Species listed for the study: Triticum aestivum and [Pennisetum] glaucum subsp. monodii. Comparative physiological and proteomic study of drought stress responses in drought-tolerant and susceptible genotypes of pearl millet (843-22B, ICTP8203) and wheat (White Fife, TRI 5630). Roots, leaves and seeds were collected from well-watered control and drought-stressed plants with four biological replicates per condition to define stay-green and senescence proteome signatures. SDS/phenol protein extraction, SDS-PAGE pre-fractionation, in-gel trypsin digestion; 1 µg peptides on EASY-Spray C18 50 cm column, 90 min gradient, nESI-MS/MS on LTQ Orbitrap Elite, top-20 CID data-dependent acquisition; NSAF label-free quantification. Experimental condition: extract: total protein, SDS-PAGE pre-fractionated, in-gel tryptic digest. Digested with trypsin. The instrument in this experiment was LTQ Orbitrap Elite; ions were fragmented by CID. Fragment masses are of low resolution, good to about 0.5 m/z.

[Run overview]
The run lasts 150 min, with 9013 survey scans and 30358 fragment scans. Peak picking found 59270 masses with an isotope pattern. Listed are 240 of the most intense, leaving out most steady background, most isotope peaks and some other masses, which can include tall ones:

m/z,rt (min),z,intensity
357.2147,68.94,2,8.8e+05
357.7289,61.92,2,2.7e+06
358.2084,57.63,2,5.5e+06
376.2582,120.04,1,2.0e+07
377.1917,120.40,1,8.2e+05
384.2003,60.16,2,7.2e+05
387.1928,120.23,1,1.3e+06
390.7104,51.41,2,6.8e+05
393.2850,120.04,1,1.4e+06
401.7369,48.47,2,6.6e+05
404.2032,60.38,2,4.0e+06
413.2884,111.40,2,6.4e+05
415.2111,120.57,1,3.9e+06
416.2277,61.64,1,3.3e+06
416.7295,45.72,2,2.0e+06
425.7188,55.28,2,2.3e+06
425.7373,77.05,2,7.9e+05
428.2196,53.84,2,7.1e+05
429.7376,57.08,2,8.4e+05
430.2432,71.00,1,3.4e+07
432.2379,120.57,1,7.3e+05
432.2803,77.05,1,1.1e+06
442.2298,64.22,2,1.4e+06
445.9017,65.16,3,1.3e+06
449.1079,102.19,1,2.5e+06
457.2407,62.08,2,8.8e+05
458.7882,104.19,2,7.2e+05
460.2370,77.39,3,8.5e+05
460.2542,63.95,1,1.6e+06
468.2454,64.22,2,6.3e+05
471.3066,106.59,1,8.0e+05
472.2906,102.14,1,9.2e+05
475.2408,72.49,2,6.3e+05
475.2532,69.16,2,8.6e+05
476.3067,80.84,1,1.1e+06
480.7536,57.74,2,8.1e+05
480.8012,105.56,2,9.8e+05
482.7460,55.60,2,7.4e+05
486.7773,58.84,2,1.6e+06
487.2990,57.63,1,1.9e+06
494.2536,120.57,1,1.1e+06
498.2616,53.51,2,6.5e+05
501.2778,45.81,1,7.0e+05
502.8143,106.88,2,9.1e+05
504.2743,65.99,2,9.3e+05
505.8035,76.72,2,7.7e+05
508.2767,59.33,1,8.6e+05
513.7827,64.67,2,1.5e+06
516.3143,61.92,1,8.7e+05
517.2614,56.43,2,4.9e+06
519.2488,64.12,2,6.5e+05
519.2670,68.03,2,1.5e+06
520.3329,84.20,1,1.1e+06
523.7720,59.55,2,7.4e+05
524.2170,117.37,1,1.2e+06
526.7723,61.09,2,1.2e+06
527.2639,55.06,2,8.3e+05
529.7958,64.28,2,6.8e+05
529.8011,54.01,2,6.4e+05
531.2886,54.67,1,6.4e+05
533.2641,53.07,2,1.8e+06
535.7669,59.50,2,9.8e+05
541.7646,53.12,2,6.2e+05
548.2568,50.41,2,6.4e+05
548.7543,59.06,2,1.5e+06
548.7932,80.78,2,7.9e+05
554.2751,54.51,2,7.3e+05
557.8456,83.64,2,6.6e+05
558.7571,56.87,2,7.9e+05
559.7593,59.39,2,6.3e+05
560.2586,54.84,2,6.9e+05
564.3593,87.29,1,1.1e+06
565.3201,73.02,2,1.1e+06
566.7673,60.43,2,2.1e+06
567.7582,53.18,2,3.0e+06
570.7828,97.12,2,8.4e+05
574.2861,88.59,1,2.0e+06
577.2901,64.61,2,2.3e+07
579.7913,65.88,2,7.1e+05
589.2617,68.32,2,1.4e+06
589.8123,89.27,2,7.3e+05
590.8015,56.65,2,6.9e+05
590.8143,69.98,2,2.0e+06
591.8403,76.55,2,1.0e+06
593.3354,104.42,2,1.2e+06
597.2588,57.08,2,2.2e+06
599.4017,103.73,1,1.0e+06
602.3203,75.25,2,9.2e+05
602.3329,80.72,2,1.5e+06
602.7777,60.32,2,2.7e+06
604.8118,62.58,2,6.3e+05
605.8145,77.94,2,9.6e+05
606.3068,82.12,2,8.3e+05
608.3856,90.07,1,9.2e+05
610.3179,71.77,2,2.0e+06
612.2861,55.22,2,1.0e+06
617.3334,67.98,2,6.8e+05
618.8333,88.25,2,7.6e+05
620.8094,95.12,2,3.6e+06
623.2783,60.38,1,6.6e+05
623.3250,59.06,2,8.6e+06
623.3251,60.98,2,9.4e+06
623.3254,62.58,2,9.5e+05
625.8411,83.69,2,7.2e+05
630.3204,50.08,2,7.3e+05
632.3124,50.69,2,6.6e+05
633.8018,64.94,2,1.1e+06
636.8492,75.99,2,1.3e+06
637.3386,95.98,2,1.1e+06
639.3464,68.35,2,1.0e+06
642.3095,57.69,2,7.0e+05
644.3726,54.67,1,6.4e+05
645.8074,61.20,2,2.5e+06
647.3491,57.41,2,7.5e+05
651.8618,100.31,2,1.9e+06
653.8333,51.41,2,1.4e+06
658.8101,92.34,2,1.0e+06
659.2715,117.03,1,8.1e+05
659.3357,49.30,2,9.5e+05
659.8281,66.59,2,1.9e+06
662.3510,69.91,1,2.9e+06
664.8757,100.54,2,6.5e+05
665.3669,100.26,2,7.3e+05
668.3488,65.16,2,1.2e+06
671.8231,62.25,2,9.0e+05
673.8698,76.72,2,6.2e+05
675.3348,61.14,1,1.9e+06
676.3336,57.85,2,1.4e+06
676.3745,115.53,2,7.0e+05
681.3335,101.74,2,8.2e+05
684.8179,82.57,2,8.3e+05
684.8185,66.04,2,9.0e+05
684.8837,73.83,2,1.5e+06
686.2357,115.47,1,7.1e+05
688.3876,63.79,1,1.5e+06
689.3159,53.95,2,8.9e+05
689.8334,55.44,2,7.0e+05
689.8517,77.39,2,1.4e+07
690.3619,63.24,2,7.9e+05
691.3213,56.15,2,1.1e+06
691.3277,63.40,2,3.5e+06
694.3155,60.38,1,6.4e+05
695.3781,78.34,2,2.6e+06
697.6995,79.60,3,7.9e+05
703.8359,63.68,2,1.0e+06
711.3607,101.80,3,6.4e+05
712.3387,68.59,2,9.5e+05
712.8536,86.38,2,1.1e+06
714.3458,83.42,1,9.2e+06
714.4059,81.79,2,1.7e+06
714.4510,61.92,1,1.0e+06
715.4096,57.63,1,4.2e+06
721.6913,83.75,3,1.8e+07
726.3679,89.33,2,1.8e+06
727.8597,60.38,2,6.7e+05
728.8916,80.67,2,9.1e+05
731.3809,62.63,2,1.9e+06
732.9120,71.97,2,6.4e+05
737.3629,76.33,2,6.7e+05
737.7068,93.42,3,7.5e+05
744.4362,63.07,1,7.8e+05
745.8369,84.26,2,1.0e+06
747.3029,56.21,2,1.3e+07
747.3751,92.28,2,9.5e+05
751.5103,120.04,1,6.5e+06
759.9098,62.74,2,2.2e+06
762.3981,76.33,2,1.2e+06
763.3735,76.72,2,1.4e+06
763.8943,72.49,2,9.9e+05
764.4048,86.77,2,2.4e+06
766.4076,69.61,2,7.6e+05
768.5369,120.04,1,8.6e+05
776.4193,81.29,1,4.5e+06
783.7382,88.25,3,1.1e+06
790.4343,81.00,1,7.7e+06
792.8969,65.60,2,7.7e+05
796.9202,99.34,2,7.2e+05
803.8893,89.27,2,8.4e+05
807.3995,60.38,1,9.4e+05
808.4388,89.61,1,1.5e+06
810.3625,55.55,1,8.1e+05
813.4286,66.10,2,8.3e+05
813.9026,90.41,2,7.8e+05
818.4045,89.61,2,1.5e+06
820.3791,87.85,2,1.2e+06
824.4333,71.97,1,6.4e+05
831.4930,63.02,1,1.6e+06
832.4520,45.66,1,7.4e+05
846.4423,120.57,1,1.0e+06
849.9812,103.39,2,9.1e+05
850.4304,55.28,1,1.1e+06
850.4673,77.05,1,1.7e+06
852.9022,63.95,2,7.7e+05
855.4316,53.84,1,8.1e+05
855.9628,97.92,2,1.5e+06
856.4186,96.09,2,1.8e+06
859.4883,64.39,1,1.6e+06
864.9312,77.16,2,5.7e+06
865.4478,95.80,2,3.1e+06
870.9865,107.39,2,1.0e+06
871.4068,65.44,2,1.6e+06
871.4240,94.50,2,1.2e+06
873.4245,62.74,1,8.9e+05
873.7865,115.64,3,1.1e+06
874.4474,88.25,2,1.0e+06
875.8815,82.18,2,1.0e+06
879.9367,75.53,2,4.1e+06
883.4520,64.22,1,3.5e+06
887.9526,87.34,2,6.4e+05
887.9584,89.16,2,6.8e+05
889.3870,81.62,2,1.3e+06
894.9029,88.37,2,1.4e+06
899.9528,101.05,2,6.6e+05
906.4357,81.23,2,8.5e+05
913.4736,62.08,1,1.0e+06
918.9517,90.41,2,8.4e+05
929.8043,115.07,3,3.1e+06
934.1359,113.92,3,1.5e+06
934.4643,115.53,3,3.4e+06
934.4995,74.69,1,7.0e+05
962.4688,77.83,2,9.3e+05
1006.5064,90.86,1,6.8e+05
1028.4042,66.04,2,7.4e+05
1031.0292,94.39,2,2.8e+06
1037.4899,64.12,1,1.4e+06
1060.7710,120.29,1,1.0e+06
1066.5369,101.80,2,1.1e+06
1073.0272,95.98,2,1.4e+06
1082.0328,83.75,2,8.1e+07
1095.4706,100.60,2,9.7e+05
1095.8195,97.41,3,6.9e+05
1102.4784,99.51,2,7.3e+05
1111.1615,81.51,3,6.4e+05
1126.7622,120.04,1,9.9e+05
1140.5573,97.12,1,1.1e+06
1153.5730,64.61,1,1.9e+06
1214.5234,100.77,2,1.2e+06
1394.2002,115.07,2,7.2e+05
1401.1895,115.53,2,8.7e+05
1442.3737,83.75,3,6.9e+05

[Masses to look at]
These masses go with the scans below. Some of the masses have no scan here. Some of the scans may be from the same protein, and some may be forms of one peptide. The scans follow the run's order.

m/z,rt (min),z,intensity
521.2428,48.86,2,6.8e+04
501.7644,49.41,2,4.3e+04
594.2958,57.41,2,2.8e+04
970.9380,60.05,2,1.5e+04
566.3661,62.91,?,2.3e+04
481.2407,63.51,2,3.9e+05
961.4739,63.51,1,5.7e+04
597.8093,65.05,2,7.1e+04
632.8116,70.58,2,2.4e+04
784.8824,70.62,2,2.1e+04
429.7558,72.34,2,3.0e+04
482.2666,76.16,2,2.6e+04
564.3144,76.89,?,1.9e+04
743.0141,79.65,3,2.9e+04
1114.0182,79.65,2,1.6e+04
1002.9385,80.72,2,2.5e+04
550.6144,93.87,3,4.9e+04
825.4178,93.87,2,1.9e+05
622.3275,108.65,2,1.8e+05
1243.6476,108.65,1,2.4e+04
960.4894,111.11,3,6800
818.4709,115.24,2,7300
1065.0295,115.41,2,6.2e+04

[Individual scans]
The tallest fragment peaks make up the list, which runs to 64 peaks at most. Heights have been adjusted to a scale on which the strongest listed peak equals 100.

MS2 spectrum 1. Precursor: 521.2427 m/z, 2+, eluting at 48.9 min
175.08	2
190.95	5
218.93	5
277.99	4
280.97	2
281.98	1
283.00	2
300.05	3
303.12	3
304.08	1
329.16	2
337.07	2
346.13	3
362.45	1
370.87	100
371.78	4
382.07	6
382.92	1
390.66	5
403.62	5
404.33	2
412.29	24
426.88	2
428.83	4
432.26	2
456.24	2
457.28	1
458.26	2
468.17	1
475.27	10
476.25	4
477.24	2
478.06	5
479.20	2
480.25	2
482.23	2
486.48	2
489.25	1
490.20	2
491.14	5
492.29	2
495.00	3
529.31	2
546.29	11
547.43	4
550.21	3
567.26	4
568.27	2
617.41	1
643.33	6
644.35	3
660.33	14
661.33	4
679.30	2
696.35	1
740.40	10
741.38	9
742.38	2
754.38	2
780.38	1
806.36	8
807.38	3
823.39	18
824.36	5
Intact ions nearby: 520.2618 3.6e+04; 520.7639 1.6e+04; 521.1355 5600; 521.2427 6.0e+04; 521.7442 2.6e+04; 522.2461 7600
Likeliest peptide: SMYNAEK(carb)R
Assignment confidence: strong, 90%
Close rivals: none in contention
From: Small ribosomal subunit protein uS8c (LOC123079681, E2F3W4, Triticum aestivum)
Fragment ions: y6++ = 412.29, y6 = 823.39, y5 = 660.33, y4 = 546.29, y3 = 475.27, y6-NH3 = 806.36, y5-NH3 = 643.33, b3 = 382.07, y6 isotope = 824.36, b2 = 218.93, b5 = 567.26, y5 isotope = 661.33, y3 isotope = 476.25, y4 isotope = 547.43, y5-NH3 isotope = 644.35, y6-NH3 isotope = 807.38, b5-NH3 = 550.21, y2 = 346.13, y4-NH3 = 529.31, y3-NH3 = 458.26, b3 isotope = 382.92

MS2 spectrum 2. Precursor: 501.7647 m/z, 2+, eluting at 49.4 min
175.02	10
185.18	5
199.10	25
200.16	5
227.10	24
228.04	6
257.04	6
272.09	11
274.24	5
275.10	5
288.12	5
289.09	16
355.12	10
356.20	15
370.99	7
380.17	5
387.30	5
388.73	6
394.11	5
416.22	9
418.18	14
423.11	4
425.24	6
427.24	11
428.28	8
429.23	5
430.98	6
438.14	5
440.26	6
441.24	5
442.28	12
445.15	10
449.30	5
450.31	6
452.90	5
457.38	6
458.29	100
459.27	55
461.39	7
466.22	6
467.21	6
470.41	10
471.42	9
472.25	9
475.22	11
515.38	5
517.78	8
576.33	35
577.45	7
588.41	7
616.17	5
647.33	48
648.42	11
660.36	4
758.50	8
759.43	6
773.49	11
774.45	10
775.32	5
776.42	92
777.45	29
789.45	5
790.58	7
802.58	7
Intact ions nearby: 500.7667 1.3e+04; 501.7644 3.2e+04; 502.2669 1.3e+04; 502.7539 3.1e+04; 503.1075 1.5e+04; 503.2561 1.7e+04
Likeliest peptide: ILEASAENR
Assignment confidence: very strong, 99%
Close rivals: none in contention
From: Importin N-terminal domain-containing protein (LOC123087479, A0A3B6HXW9, Triticum aestivum)
Fragment ions: y7 = 776.42, y6 = 647.33, y5 = 576.33, y7 isotope = 777.45, a2 = 199.10, b2 = 227.10, y2 = 289.09, b3 = 356.20, y3 = 418.18, y6 isotope = 648.42, b4 = 427.24, y2-NH3 = 272.09, y8++ = 445.15, y1 = 175.02, y5 isotope = 577.45

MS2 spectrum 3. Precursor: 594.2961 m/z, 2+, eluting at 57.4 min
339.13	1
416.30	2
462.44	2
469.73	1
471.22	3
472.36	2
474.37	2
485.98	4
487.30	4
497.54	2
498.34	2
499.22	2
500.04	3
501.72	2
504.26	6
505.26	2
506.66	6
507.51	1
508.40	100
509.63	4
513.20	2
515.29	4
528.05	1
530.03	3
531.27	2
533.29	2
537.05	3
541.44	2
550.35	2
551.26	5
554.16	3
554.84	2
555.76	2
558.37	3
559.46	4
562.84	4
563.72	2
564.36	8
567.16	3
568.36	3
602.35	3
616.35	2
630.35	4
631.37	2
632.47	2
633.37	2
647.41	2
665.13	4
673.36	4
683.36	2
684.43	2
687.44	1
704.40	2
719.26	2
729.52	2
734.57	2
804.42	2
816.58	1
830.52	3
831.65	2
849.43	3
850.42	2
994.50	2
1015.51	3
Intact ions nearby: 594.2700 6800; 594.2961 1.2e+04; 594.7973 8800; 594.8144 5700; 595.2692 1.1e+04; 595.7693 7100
Likeliest peptide: TAPNMADAAVAR
Assignment confidence: very strong, 99%
Close rivals: none in contention
From: GRAM domain-containing protein (LOC123086946, A0A3B6HZ21, Triticum aestivum)
Fragment ions: y10++ = 508.40, y7 = 673.36, b5 = 515.29, y6 = 602.35, b6-H2O = 568.36, y10 = 1015.51, b5-NH3 = 498.34

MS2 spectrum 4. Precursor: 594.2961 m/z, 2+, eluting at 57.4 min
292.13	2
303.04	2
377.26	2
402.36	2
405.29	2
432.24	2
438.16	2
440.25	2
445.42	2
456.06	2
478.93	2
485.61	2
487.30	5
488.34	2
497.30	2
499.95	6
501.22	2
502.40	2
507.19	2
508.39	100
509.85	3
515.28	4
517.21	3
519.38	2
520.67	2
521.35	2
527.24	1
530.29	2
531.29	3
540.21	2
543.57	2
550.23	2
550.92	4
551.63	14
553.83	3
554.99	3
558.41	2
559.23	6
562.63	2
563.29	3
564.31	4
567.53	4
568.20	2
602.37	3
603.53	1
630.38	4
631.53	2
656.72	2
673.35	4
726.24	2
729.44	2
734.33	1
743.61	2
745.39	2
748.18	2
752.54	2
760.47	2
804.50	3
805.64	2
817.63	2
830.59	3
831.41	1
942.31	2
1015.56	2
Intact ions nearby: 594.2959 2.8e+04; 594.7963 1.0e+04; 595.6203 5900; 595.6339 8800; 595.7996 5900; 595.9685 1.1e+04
Same precursor as scan 3 and at about the same time. Shared peaks include that scan's b5, y6 and y10++.
Likeliest peptide: TAPNMADAAVAR
Assignment confidence: very strong, 99%
Close rivals: none in contention
From: GRAM domain-containing protein (LOC123086946, A0A3B6HZ21, Triticum aestivum)
Fragment ions: y10++ = 508.39, b5 = 515.28, y6 = 602.37, y8 = 804.50, b5-H2O = 497.30, b6-H2O = 568.20, y8 isotope = 805.64, y6 isotope = 603.53

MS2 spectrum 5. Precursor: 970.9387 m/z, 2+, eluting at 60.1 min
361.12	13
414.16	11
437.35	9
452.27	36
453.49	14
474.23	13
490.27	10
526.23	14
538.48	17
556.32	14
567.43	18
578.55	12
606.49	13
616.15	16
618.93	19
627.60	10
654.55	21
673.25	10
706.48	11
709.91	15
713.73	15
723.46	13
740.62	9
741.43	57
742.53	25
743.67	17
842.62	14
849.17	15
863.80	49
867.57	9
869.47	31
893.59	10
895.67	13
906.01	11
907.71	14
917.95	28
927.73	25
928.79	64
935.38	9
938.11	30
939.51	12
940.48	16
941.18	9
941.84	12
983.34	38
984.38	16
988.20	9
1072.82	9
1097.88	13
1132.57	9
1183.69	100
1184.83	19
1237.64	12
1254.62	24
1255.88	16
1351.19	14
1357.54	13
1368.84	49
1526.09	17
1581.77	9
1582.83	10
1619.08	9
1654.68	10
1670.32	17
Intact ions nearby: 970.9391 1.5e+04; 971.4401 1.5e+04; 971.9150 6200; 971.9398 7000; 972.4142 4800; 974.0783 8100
Likeliest peptide: NTGSGGVNASLNQSSN(deam)GYGR
Assignment confidence: strong, 95%
Close rivals: none in contention
From: RRM domain-containing protein (CFC21_006079, A0A9R0G495, Triticum aestivum)
Fragment ions: y11 = 1183.69, y7 = 741.43, y13 = 1368.84, y18++ = 863.80, y9 = 983.34, y4 = 452.27, y8 = 869.47, y7 isotope = 742.53, y12 = 1254.62, y6 = 654.55, y11 isotope = 1184.83, y5 = 567.43, y9 isotope = 984.38, b11-H2O = 940.48, b7-NH3 = 556.32, y7-H2O = 723.46, b6 = 474.23, y12-NH3 = 1237.64, y16 isotope = 1582.83, b9-H2O = 740.62, y16 = 1581.77

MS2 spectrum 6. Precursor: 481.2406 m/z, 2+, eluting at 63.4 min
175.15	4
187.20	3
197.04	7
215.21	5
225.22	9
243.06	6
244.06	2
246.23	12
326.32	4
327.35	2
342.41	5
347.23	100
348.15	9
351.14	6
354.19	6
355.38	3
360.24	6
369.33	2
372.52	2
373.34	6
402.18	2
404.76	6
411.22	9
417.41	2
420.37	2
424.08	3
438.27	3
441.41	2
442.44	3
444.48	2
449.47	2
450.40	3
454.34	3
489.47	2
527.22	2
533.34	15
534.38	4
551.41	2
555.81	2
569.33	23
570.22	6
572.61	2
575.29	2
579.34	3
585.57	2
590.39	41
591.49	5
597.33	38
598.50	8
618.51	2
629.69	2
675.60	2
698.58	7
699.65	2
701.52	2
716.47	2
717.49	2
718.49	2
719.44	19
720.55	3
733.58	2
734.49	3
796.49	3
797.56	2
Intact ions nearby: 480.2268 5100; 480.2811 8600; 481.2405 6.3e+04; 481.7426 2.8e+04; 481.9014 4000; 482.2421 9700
Likeliest peptide: EIEGWTAR
Assignment confidence: very strong, 99%
Close rivals: none in contention
From: Small ribosomal subunit protein uS8c (LOC123079681, E2F3W4, Triticum aestivum)
Fragment ions: y3 = 347.23, y5 = 590.39, b5-H2O = 597.33, y6 = 719.44, y4 = 533.34, y2 = 246.23, b4-H2O = 411.22, b2-H2O = 225.22, b5-H2O isotope = 598.50, y6++ = 360.24, b3-H2O = 354.19, y5 isotope = 591.49, a2 = 215.21, y1 = 175.15, y4 isotope = 534.38, y6 isotope = 720.55

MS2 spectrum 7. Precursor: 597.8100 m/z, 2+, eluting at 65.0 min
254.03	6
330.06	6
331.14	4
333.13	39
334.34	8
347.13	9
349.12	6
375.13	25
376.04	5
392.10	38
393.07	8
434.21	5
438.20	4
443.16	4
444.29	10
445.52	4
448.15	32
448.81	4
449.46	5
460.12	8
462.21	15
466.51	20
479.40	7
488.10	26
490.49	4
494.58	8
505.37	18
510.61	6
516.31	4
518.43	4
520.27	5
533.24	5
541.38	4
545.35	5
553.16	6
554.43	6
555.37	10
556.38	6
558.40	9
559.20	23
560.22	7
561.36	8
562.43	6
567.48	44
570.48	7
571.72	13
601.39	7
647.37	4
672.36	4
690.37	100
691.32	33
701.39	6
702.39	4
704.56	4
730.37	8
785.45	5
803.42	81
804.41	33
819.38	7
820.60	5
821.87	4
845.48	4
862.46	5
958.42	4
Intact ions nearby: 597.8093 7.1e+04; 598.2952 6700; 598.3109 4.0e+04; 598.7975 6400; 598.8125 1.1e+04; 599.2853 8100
Likeliest peptide: (carb)-YGKLLEDGTR
Assignment confidence: weak, 45%
Close rivals: YGK(carb)LLEDGTR - weak, 40%
From: GRAM domain-containing protein (LOC123086946, A0A3B6HZ21, Triticum aestivum)
Fragment ions, assuming the first: y6 = 690.37, y7 = 803.42, y3 = 333.13, b3 = 392.10, y6 isotope = 691.32, y7 isotope = 804.41, y4 = 448.15, b4-NH3 = 488.10, b3-NH3 = 375.13, y5-H2O = 559.20, y8++ = 466.51, b4 = 505.37, b8++ = 460.12, b3 isotope = 393.07, b6-NH3 = 730.37, b5-NH3 = 601.39, b3-NH3 isotope = 376.04, y7-H2O = 785.45, b7 = 862.46, y6-H2O = 672.36, b7-NH3 = 845.48

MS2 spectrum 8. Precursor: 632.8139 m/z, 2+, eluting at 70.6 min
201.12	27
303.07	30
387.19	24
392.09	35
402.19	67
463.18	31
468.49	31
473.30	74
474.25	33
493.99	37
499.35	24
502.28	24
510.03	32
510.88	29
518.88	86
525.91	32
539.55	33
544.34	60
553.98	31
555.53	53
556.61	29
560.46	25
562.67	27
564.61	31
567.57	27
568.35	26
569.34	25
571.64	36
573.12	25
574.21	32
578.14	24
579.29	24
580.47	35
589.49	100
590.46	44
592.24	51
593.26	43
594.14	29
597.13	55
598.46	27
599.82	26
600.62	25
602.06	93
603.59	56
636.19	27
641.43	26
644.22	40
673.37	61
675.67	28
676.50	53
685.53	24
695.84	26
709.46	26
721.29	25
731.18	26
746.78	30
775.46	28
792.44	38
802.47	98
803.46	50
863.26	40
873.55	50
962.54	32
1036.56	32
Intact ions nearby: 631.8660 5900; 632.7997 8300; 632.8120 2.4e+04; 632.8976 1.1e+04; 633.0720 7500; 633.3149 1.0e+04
Likeliest peptide: DLYAEEAAVQR
Assignment confidence: very strong, 99%
Close rivals: none in contention
From: Importin N-terminal domain-containing protein (LOC123087479, A0A3B6HXW9, Triticum aestivum)
Fragment ions: y7 = 802.47, y9++ = 518.88, y4 = 473.30, y3 = 402.19, y6 = 673.37, y5 = 544.34, b5 = 592.24, y7 isotope = 803.46, y8 = 873.55, b8 = 863.26, b7 = 792.44, b3 = 392.09, y9 = 1036.56, b9 = 962.54, b4 = 463.18, y2 = 303.07, a2 = 201.12, b6 = 721.29

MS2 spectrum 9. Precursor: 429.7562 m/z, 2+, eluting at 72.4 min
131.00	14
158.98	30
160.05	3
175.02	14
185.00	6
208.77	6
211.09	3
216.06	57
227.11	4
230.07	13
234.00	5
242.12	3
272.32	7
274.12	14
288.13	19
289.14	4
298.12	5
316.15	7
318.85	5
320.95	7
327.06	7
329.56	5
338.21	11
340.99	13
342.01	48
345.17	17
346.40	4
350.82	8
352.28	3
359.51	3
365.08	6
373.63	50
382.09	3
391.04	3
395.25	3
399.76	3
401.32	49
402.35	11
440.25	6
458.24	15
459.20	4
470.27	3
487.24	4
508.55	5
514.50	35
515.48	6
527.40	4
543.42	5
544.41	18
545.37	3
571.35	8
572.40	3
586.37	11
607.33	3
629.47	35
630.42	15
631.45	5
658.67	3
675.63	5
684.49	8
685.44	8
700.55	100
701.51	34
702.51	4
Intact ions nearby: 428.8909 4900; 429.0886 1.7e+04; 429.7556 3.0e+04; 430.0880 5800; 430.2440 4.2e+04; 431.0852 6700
Likeliest peptide: SAADLILR
Assignment confidence: very strong, 99%
Close rivals: none in contention
From: Importin N-terminal domain-containing protein (LOC123087479, A0A3B6HXW9, Triticum aestivum)
Fragment ions: y6 = 700.55, y3 = 401.32, y5 = 629.47, y4 = 514.50, y6 isotope = 701.51, b2 = 158.98, y2 = 288.13, b4 = 345.17, b5 = 458.24, y5 isotope = 630.42, y1 = 175.02, a2 = 131.00, b3 = 230.07, y3 isotope = 402.35, b6 = 571.35, b7 = 684.49, b4-H2O = 327.06, b5-H2O = 440.25, y4 isotope = 515.48, b5 isotope = 459.20, b6 isotope = 572.40

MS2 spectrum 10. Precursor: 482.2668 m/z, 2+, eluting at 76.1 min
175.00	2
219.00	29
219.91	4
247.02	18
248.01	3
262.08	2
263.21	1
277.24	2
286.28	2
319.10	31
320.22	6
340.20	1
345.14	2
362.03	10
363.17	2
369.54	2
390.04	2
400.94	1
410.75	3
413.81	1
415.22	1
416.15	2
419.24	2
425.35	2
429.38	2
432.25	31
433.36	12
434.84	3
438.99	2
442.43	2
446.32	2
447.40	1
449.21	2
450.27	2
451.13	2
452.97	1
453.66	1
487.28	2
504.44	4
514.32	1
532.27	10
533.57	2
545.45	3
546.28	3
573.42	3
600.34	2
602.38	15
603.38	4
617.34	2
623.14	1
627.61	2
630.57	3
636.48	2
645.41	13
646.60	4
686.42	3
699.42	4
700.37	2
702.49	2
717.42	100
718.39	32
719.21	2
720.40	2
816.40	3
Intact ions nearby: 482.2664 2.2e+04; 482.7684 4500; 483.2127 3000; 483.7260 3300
Likeliest peptide: FVDGLLGSR
Assignment confidence: very strong, 99%
Close rivals: none in contention
From: Importin N-terminal domain-containing protein (LOC123087479, A0A3B6HXW9, Triticum aestivum)
Fragment ions: y7 = 717.42, y7 isotope = 718.39, y3 = 319.10, y4 = 432.25, a2 = 219.00, b2 = 247.02, y6 = 602.38, b6 = 645.41, y4 isotope = 433.36, b3 = 362.03, b5 = 532.27, y6 isotope = 603.38, y7-H2O = 699.42, b6 isotope = 646.60, y5 = 545.45, y8 = 816.40, y2 = 262.08, b4 = 419.24, y1 = 175.00, b3 isotope = 363.17

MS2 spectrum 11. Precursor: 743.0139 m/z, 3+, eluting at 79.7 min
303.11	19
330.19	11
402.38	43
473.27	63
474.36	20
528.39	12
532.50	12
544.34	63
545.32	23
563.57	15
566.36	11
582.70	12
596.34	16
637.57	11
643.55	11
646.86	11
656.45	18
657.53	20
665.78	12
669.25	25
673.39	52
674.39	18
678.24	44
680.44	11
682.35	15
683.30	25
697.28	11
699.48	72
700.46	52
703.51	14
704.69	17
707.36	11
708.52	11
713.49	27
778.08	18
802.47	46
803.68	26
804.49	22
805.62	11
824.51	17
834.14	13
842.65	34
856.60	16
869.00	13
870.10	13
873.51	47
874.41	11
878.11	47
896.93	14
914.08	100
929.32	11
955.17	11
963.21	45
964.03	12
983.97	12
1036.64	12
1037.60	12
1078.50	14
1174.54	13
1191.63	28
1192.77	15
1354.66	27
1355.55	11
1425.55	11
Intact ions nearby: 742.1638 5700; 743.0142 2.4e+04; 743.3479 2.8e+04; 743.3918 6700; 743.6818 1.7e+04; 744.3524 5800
Against scan 8, the neutral mass is about 962.41 Da heavier. Shared peaks include scan 8's y2, y3, y4, y5, y6, y7, y8 and y9. Shifted by that mass: scan 8's b3 to 1354.66 (b11 here), b4 to 1425.55 (b12 here).
Likeliest peptide: EFSAQDNK(carb)DLYAEEAAVQR
Assignment confidence: strong, 85%
Close rivals: none in contention
From: Importin N-terminal domain-containing protein (LOC123087479, A0A3B6HXW9, Triticum aestivum)
Fragment ions: y4 = 473.27, y5 = 544.34, y6 = 673.39, y8 = 873.51, b15++ = 878.11, y7 = 802.47, b17++ = 963.21, b6 or b11++ = 678.24, y3 = 402.38, b14++ = 842.65, b10 = 1191.63, b12++ = 713.49, b11 = 1354.66, y5 isotope = 545.32, y4 isotope = 474.36, y2 = 303.11, b13++ = 778.08, y6 isotope = 674.39, b10++ = 596.34, b10 isotope = 1192.77, b9 = 1078.50, y15++ = 896.93, b10-NH3 = 1174.54, b15-H2O++ = 869.00, y9 = 1036.64, y8 isotope = 874.41, b12 = 1425.55, y10-H2O++ = 566.36, b11 isotope = 1355.55

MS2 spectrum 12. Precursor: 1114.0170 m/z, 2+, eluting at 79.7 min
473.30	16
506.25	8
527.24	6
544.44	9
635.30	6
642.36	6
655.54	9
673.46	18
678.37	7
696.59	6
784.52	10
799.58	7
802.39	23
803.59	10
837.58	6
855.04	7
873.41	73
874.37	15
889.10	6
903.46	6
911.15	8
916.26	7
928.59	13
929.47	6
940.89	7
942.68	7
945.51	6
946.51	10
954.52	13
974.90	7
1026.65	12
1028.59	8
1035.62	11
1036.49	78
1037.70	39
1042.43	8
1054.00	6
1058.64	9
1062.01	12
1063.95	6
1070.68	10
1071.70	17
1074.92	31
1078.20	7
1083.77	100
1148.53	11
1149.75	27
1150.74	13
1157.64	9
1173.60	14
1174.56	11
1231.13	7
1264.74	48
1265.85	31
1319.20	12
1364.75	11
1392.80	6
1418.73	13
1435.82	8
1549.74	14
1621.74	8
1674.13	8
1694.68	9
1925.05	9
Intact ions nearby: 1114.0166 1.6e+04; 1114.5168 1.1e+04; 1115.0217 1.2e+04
The same neutral mass as scan 11, in a different charge state and at about the same time. The peaks in common include scan 11's y4, y5, y6, y7, y8 and y9.
Likeliest peptide: EFSAQDNK(carb)DLYAEEAAVQR
Assignment confidence: moderate, 80%
Close rivals: (carb)-EFSAQDNKDLYAEEAAVQR - very weak, 10%
From: Importin N-terminal domain-containing protein (LOC123087479, A0A3B6HXW9, Triticum aestivum)
Fragment ions, assuming the first: y9 = 1036.49, y8 = 873.41, y11 = 1264.74, y11 isotope = 1265.85, y10 = 1149.75, y7 = 802.39, y6 = 673.46, y4 = 473.30, y8 isotope = 874.37, y13 = 1549.74, b10-H2O = 1173.60, y12-NH3 = 1418.73, y10 isotope = 1150.74, b10-H2O isotope = 1174.56, y7 isotope = 803.59, b8-NH3 = 946.51, y5 = 544.44, y12 = 1435.82, b6 = 678.37, y5-NH3 = 527.24, b8-H2O = 945.51

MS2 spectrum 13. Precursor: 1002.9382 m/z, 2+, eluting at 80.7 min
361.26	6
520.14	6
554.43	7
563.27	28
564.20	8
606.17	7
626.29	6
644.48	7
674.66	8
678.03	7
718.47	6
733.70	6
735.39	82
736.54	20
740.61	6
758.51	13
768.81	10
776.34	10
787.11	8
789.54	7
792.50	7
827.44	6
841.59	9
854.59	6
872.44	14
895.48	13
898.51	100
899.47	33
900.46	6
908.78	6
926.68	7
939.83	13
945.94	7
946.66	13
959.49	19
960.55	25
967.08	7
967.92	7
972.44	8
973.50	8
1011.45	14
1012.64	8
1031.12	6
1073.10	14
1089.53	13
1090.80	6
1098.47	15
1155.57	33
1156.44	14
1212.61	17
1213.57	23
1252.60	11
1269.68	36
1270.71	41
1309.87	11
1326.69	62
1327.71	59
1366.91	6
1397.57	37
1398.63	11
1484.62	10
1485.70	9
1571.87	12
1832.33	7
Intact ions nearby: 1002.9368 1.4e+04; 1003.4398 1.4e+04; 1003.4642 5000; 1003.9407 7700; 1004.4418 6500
Likeliest peptide: NFGDSSAGGGGSIYGDTTWR
Assignment confidence: very strong, 99%
Close rivals: none in contention
From: RRM domain-containing protein (CFC21_006079, A0A9R0G495, Triticum aestivum)
Fragment ions: y7 = 898.51, y6 = 735.39, y13 = 1326.69, y13 isotope = 1327.71, b14 = 1270.71, y14 = 1397.57, y12 = 1269.68, y10 = 1155.57, y7 isotope = 899.47, y4 = 563.27, y11 = 1212.61, y9 = 1098.47, y10 isotope = 1156.44, y8 = 1011.45, y18++ = 872.44, b13-H2O = 1089.53, y16 = 1571.87, y14 isotope = 1398.63, b14-H2O or y12-NH3 = 1252.60, y15 = 1484.62, b9-NH3 = 776.34, y15 isotope = 1485.70, y8 isotope = 1012.64, y4 isotope = 564.20, y19++ = 945.94, y2 = 361.26, y12-H2O++ = 626.29

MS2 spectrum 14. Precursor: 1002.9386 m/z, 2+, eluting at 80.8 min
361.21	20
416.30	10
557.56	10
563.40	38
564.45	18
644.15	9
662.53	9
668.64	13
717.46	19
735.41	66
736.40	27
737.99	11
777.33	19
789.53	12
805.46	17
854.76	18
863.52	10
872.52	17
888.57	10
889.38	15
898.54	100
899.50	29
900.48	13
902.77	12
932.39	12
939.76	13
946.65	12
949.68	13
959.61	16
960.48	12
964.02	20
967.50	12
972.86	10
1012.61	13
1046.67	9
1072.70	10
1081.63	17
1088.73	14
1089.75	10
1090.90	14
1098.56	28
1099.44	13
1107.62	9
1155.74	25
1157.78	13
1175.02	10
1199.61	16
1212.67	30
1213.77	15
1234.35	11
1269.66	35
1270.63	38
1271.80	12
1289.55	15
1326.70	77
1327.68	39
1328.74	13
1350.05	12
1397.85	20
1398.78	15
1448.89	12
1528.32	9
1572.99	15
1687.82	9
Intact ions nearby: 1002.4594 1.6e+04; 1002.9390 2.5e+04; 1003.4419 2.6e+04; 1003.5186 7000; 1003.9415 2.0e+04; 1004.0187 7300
The same precursor as scan 13 and at about the same time. The peaks in common include scan 13's y7, y9, y10, y11, y12, y13, y14 and y18++.
Likeliest peptide: NFGDSSAGGGGSIYGDTTWR
Assignment confidence: very strong, 99%
Close rivals: none in contention
From: RRM domain-containing protein (CFC21_006079, A0A9R0G495, Triticum aestivum)
Fragment ions: y7 = 898.54, y13 = 1326.70, y6 = 735.41, y4 = 563.40, b14 = 1270.63, y12 = 1269.66, y11 = 1212.67, y7 isotope = 899.50, y9 = 1098.56, b8 = 736.40, y10 = 1155.74, y2 = 361.21, y14 = 1397.85, y6-H2O = 717.46, y4 isotope = 564.45, y9-NH3 = 1081.63, y18++ = 872.52, y11 isotope = 1213.77, b11-H2O = 889.38, y14 isotope = 1398.78, y9 isotope = 1099.44, b14 isotope = 1271.80, b4-H2O = 416.30, b13 = 1107.62

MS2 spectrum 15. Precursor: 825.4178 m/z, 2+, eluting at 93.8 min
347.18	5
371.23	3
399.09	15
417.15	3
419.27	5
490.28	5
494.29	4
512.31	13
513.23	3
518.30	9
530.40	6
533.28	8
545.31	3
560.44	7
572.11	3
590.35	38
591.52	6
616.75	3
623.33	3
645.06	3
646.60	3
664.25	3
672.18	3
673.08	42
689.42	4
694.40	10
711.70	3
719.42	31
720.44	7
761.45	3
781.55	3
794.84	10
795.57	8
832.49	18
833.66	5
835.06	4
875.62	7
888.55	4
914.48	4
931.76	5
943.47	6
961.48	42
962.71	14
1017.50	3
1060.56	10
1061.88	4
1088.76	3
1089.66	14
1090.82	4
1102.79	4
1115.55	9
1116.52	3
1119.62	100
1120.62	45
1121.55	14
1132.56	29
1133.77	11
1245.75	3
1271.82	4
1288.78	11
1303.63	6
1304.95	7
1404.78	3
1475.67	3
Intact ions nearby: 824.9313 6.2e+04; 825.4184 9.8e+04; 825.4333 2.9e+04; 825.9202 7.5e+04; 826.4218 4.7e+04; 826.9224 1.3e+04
Relative to scan 6, the neutral mass is about 688.35 Da heavier. The peaks in common include that scan's y3, y4, y5 and y6.
Likeliest peptide: FDVGVK(carb)EIEGWTAR
Assignment confidence: strong, 90%
Close rivals: none in contention
From: Small ribosomal subunit protein uS8c (LOC123079681, E2F3W4, Triticum aestivum)
Fragment ions: y8 = 961.48, y5 = 590.35, y6 = 719.42, y9 = 1132.56, y7 = 832.49, a10 = 1089.66, y11 = 1288.78, b9 = 1060.56, y12++ = 694.40, y9-NH3 = 1115.55, b5 = 518.30, y4 = 533.28, y6 isotope = 720.44, y5 isotope = 591.52, b11 = 1303.63, y8-H2O = 943.47, a5 = 490.28, y3 = 347.18, y7 isotope = 833.66, b4 = 419.27, b8-NH3 = 914.48, b6 = 689.42, y9-NH3 isotope = 1116.52, y11++ = 645.06, b12 = 1404.78, b13 = 1475.67

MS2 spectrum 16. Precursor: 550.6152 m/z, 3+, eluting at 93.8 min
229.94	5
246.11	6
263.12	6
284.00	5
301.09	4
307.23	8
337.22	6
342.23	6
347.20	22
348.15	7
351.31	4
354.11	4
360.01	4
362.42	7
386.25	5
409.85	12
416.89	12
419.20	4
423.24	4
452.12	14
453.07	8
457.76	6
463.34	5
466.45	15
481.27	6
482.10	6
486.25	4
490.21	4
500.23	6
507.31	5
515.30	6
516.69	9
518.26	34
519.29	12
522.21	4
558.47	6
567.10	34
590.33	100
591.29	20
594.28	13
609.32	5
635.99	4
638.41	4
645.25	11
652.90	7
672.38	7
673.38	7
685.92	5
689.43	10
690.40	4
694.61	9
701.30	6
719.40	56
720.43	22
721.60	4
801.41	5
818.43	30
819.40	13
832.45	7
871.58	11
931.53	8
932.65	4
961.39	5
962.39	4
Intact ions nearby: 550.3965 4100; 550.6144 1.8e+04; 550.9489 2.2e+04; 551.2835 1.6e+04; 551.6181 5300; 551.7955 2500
The same neutral mass as scan 15, at another charge and at about the same time. The peaks in common include that scan's b5, b6, y3, y5, y6, y7, y11++ and y12++.
Likeliest peptide: FDVGVK(carb)EIEGWTAR
Assignment confidence: strong, 90%
Close rivals: none in contention
From: Small ribosomal subunit protein uS8c (LOC123079681, E2F3W4, Triticum aestivum)
Fragment ions: y5 = 590.33, y6 = 719.40, y9++ = 567.10, b5 = 518.26, b7 = 818.43, y6 isotope = 720.43, y3 = 347.20, y5 isotope = 591.29, b8++ = 466.45, b7 isotope = 819.40, y7++ = 416.89, b5 isotope = 519.29, b7++ = 409.85, y11++ = 645.25, b6 = 689.43, y12++ = 694.61, b8 = 931.53, b6-NH3 = 672.38, y7 = 832.45, y8++ = 481.27, y4-H2O = 515.30, b5-H2O = 500.23, b2 = 263.12, b7-NH3 = 801.41, b4 = 419.20, b6 isotope = 690.40, b8 isotope = 932.65

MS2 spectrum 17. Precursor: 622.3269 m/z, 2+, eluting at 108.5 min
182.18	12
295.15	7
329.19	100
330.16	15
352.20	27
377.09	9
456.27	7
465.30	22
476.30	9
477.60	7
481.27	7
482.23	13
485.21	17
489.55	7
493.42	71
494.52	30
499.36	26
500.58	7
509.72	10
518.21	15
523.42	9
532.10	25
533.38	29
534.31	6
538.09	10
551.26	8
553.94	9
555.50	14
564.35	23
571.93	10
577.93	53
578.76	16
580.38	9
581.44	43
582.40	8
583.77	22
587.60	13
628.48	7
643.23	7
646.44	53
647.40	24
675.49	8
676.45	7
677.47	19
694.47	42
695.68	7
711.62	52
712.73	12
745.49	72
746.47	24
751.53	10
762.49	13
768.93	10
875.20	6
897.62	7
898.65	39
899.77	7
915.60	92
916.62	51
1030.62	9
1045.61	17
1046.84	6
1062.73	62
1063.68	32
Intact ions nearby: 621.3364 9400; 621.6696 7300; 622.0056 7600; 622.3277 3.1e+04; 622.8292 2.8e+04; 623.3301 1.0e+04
Likeliest peptide: NVGGK(carb)VLGFFY
Assignment confidence: strong, 90%
Close rivals: none in contention
From: Small ribosomal subunit protein uS8c (LOC123079681, E2F3W4, Triticum aestivum)
Fragment ions: y2 = 329.19, b9 = 915.60, y6 = 745.49, b10 = 1062.73, y5 = 646.44, b7 = 711.62, y7 = 916.62, b6-NH3 = 581.44, b7-NH3 = 694.47, b10 isotope = 1063.68, y4 = 533.38, b5 = 499.36, b10++ = 532.10, y6 isotope = 746.47, y5 isotope = 647.40, b10-NH3 = 1045.61, y1 = 182.18, b7 isotope = 712.73, b8-NH3 = 751.53, b6-H2O = 580.38, y9 = 1030.62, y3 = 476.30, b6-NH3 isotope = 582.40, b5-H2O = 481.27, y5-H2O = 628.48, b9-H2O = 897.62, y4 isotope = 534.31

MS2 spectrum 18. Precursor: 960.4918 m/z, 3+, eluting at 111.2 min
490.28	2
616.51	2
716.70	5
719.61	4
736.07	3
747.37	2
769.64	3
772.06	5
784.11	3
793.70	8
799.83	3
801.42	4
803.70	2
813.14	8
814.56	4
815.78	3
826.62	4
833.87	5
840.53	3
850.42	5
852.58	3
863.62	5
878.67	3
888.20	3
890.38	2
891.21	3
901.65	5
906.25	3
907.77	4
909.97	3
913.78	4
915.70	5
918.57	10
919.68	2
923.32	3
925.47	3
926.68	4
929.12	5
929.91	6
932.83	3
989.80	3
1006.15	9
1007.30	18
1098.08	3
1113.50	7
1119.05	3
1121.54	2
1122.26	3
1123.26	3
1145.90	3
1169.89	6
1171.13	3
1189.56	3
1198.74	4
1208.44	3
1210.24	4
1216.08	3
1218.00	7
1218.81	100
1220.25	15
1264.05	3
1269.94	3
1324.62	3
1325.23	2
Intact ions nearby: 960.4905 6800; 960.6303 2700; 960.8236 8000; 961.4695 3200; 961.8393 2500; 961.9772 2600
Likeliest peptide: DLSQPIDVPVLDATVAAFYGTGSKEER isolated at M+1
Assignment confidence: moderate, 70%
Close rivals: none in contention
From: Importin N-terminal domain-containing protein (LOC123087479, A0A3B6HXW9, Triticum aestivum), if the peptide is right
Fragment ions: y19++ = 1006.15, y15++ = 793.70

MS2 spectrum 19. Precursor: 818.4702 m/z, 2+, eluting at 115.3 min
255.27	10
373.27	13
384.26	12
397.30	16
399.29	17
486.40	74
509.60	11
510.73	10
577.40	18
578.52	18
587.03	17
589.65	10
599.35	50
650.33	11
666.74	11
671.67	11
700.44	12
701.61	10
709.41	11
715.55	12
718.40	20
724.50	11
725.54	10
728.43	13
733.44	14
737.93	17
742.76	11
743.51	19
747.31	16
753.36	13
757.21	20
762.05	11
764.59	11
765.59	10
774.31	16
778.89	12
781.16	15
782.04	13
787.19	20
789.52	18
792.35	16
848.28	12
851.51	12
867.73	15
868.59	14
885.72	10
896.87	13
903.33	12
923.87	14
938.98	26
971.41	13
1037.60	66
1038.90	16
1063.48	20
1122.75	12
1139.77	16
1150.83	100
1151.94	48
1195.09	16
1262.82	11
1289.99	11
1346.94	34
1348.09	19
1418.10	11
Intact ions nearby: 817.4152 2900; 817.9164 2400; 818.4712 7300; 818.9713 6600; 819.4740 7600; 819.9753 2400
Likeliest peptide: GVAGVIQELGLLPVAEA
Assignment confidence: strong, 90%
Close rivals: none in contention
From: DUF538 domain-containing protein (CFC21_056274, A0A9R1GIH9, Triticum aestivum)
Fragment ions: b12 = 1150.83, y5 = 486.40, b11 = 1037.60, y6 = 599.35, b12 isotope = 1151.94, b14 = 1346.94, b14 isotope = 1348.09, y11 = 1139.77, b9 = 867.73, b5 = 384.26, y11-NH3 = 1122.75, b15 = 1418.10

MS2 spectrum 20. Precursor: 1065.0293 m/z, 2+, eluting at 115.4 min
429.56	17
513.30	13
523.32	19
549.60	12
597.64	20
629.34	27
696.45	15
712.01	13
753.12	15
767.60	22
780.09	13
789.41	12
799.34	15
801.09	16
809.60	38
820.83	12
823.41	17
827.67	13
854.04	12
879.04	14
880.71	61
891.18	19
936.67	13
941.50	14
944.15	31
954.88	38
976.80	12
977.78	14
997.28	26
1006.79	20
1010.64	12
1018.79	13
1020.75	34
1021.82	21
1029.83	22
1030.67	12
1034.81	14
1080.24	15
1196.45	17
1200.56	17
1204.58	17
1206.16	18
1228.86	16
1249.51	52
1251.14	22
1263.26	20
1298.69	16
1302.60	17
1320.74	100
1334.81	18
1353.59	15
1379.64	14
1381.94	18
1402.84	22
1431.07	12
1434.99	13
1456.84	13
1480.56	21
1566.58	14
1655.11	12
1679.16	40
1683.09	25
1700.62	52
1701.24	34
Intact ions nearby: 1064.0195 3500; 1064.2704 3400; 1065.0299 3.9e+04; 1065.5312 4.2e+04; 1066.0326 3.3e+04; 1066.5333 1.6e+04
Likeliest peptide: MLAIPGLIAPSELQDEMVDS
Assignment confidence: strong, 90%
Close rivals: none in contention
From: Importin N-terminal domain-containing protein (LOC123087479, A0A3B6HXW9, Triticum aestivum)
Fragment ions: y12 = 1320.74, b9 = 880.71, y11 = 1249.51, y16 = 1700.62, b16 = 1679.16, b8 = 809.60, y7 = 823.41, b4 = 429.56, b7 = 696.45, b10 = 977.78, b14 = 1434.99, y8 = 936.67

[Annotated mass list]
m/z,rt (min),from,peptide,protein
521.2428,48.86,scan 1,SMYNAEK(carb)R,Small ribosomal subunit protein uS8c (E2F3W4)
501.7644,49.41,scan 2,ILEASAENR,Importin N-terminal domain-containing protein (A0A3B6HXW9)
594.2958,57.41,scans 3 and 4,TAPNMADAAVAR,GRAM domain-containing protein (A0A3B6HZ21)
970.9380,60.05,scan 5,NTGSGGVNASLNQSSN(deam)GYGR,RRM domain-containing protein (A0A9R0G495)
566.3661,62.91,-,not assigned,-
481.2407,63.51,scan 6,EIEGWTAR,Small ribosomal subunit protein uS8c (E2F3W4)
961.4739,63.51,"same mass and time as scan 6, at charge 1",EIEGWTAR,Small ribosomal subunit protein uS8c (E2F3W4)
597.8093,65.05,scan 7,(carb)-YGKLLEDGTR (site uncertain),GRAM domain-containing protein (A0A3B6HZ21)
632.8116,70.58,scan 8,DLYAEEAAVQR,Importin N-terminal domain-containing protein (A0A3B6HXW9)
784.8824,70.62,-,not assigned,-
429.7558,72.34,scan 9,SAADLILR,Importin N-terminal domain-containing protein (A0A3B6HXW9)
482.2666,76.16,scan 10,FVDGLLGSR,Importin N-terminal domain-containing protein (A0A3B6HXW9)
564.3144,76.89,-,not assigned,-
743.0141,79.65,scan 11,EFSAQDNK(carb)DLYAEEAAVQR,Importin N-terminal domain-containing protein (A0A3B6HXW9)
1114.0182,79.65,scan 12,EFSAQDNK(carb)DLYAEEAAVQR (site uncertain),Importin N-terminal domain-containing protein (A0A3B6HXW9)
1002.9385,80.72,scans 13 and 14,NFGDSSAGGGGSIYGDTTWR,RRM domain-containing protein (A0A9R0G495)
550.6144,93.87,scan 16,FDVGVK(carb)EIEGWTAR,Small ribosomal subunit protein uS8c (E2F3W4)
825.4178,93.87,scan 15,FDVGVK(carb)EIEGWTAR,Small ribosomal subunit protein uS8c (E2F3W4)
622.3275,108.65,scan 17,NVGGK(carb)VLGFFY,Small ribosomal subunit protein uS8c (E2F3W4)
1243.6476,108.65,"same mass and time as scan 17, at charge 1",NVGGK(carb)VLGFFY,Small ribosomal subunit protein uS8c (E2F3W4)
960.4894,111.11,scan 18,DLSQPIDVPVLDATVAAFYGTGSKEER isolated at M+1 (uncertain),"Importin N-terminal domain-containing protein (A0A3B6HXW9), if the peptide is right"
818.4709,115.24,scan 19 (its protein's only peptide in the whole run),GVAGVIQELGLLPVAEA,DUF538 domain-containing protein (A0A9R1GIH9) (rests on one peptide)
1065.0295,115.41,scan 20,MLAIPGLIAPSELQDEMVDS,Importin N-terminal domain-containing protein (A0A3B6HXW9)

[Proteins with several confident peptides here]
- Scans 1, 6, 15, 16 and 17: 4 peptides of Small ribosomal subunit protein uS8c (LOC123079681, E2F3W4, Triticum aestivum). These scans cover residues 13-20, 79-92 and 120-130 of its 130 residues.
- Scans 2, 8, 9, 10, 11, 12 and 20: 6 peptides of Importin N-terminal domain-containing protein (LOC123087479, A0A3B6HXW9, Triticum aestivum). These scans cover residues 34-41, 325-333, 998-1006, 1025-1043 and 1050-1069 of its 1069 residues. Scan 18 may belong here too.
- Scans 3, 4 and 7: 2 peptides of GRAM domain-containing protein (LOC123086946, A0A3B6HZ21, Triticum aestivum). These scans cover residues 171-180 and 195-206 of its 344 residues.
- Scans 5, 13 and 14: 2 peptides of RRM domain-containing protein (CFC21_006079, A0A9R0G495, Triticum aestivum). These scans cover residues 391-430 of its 463 residues.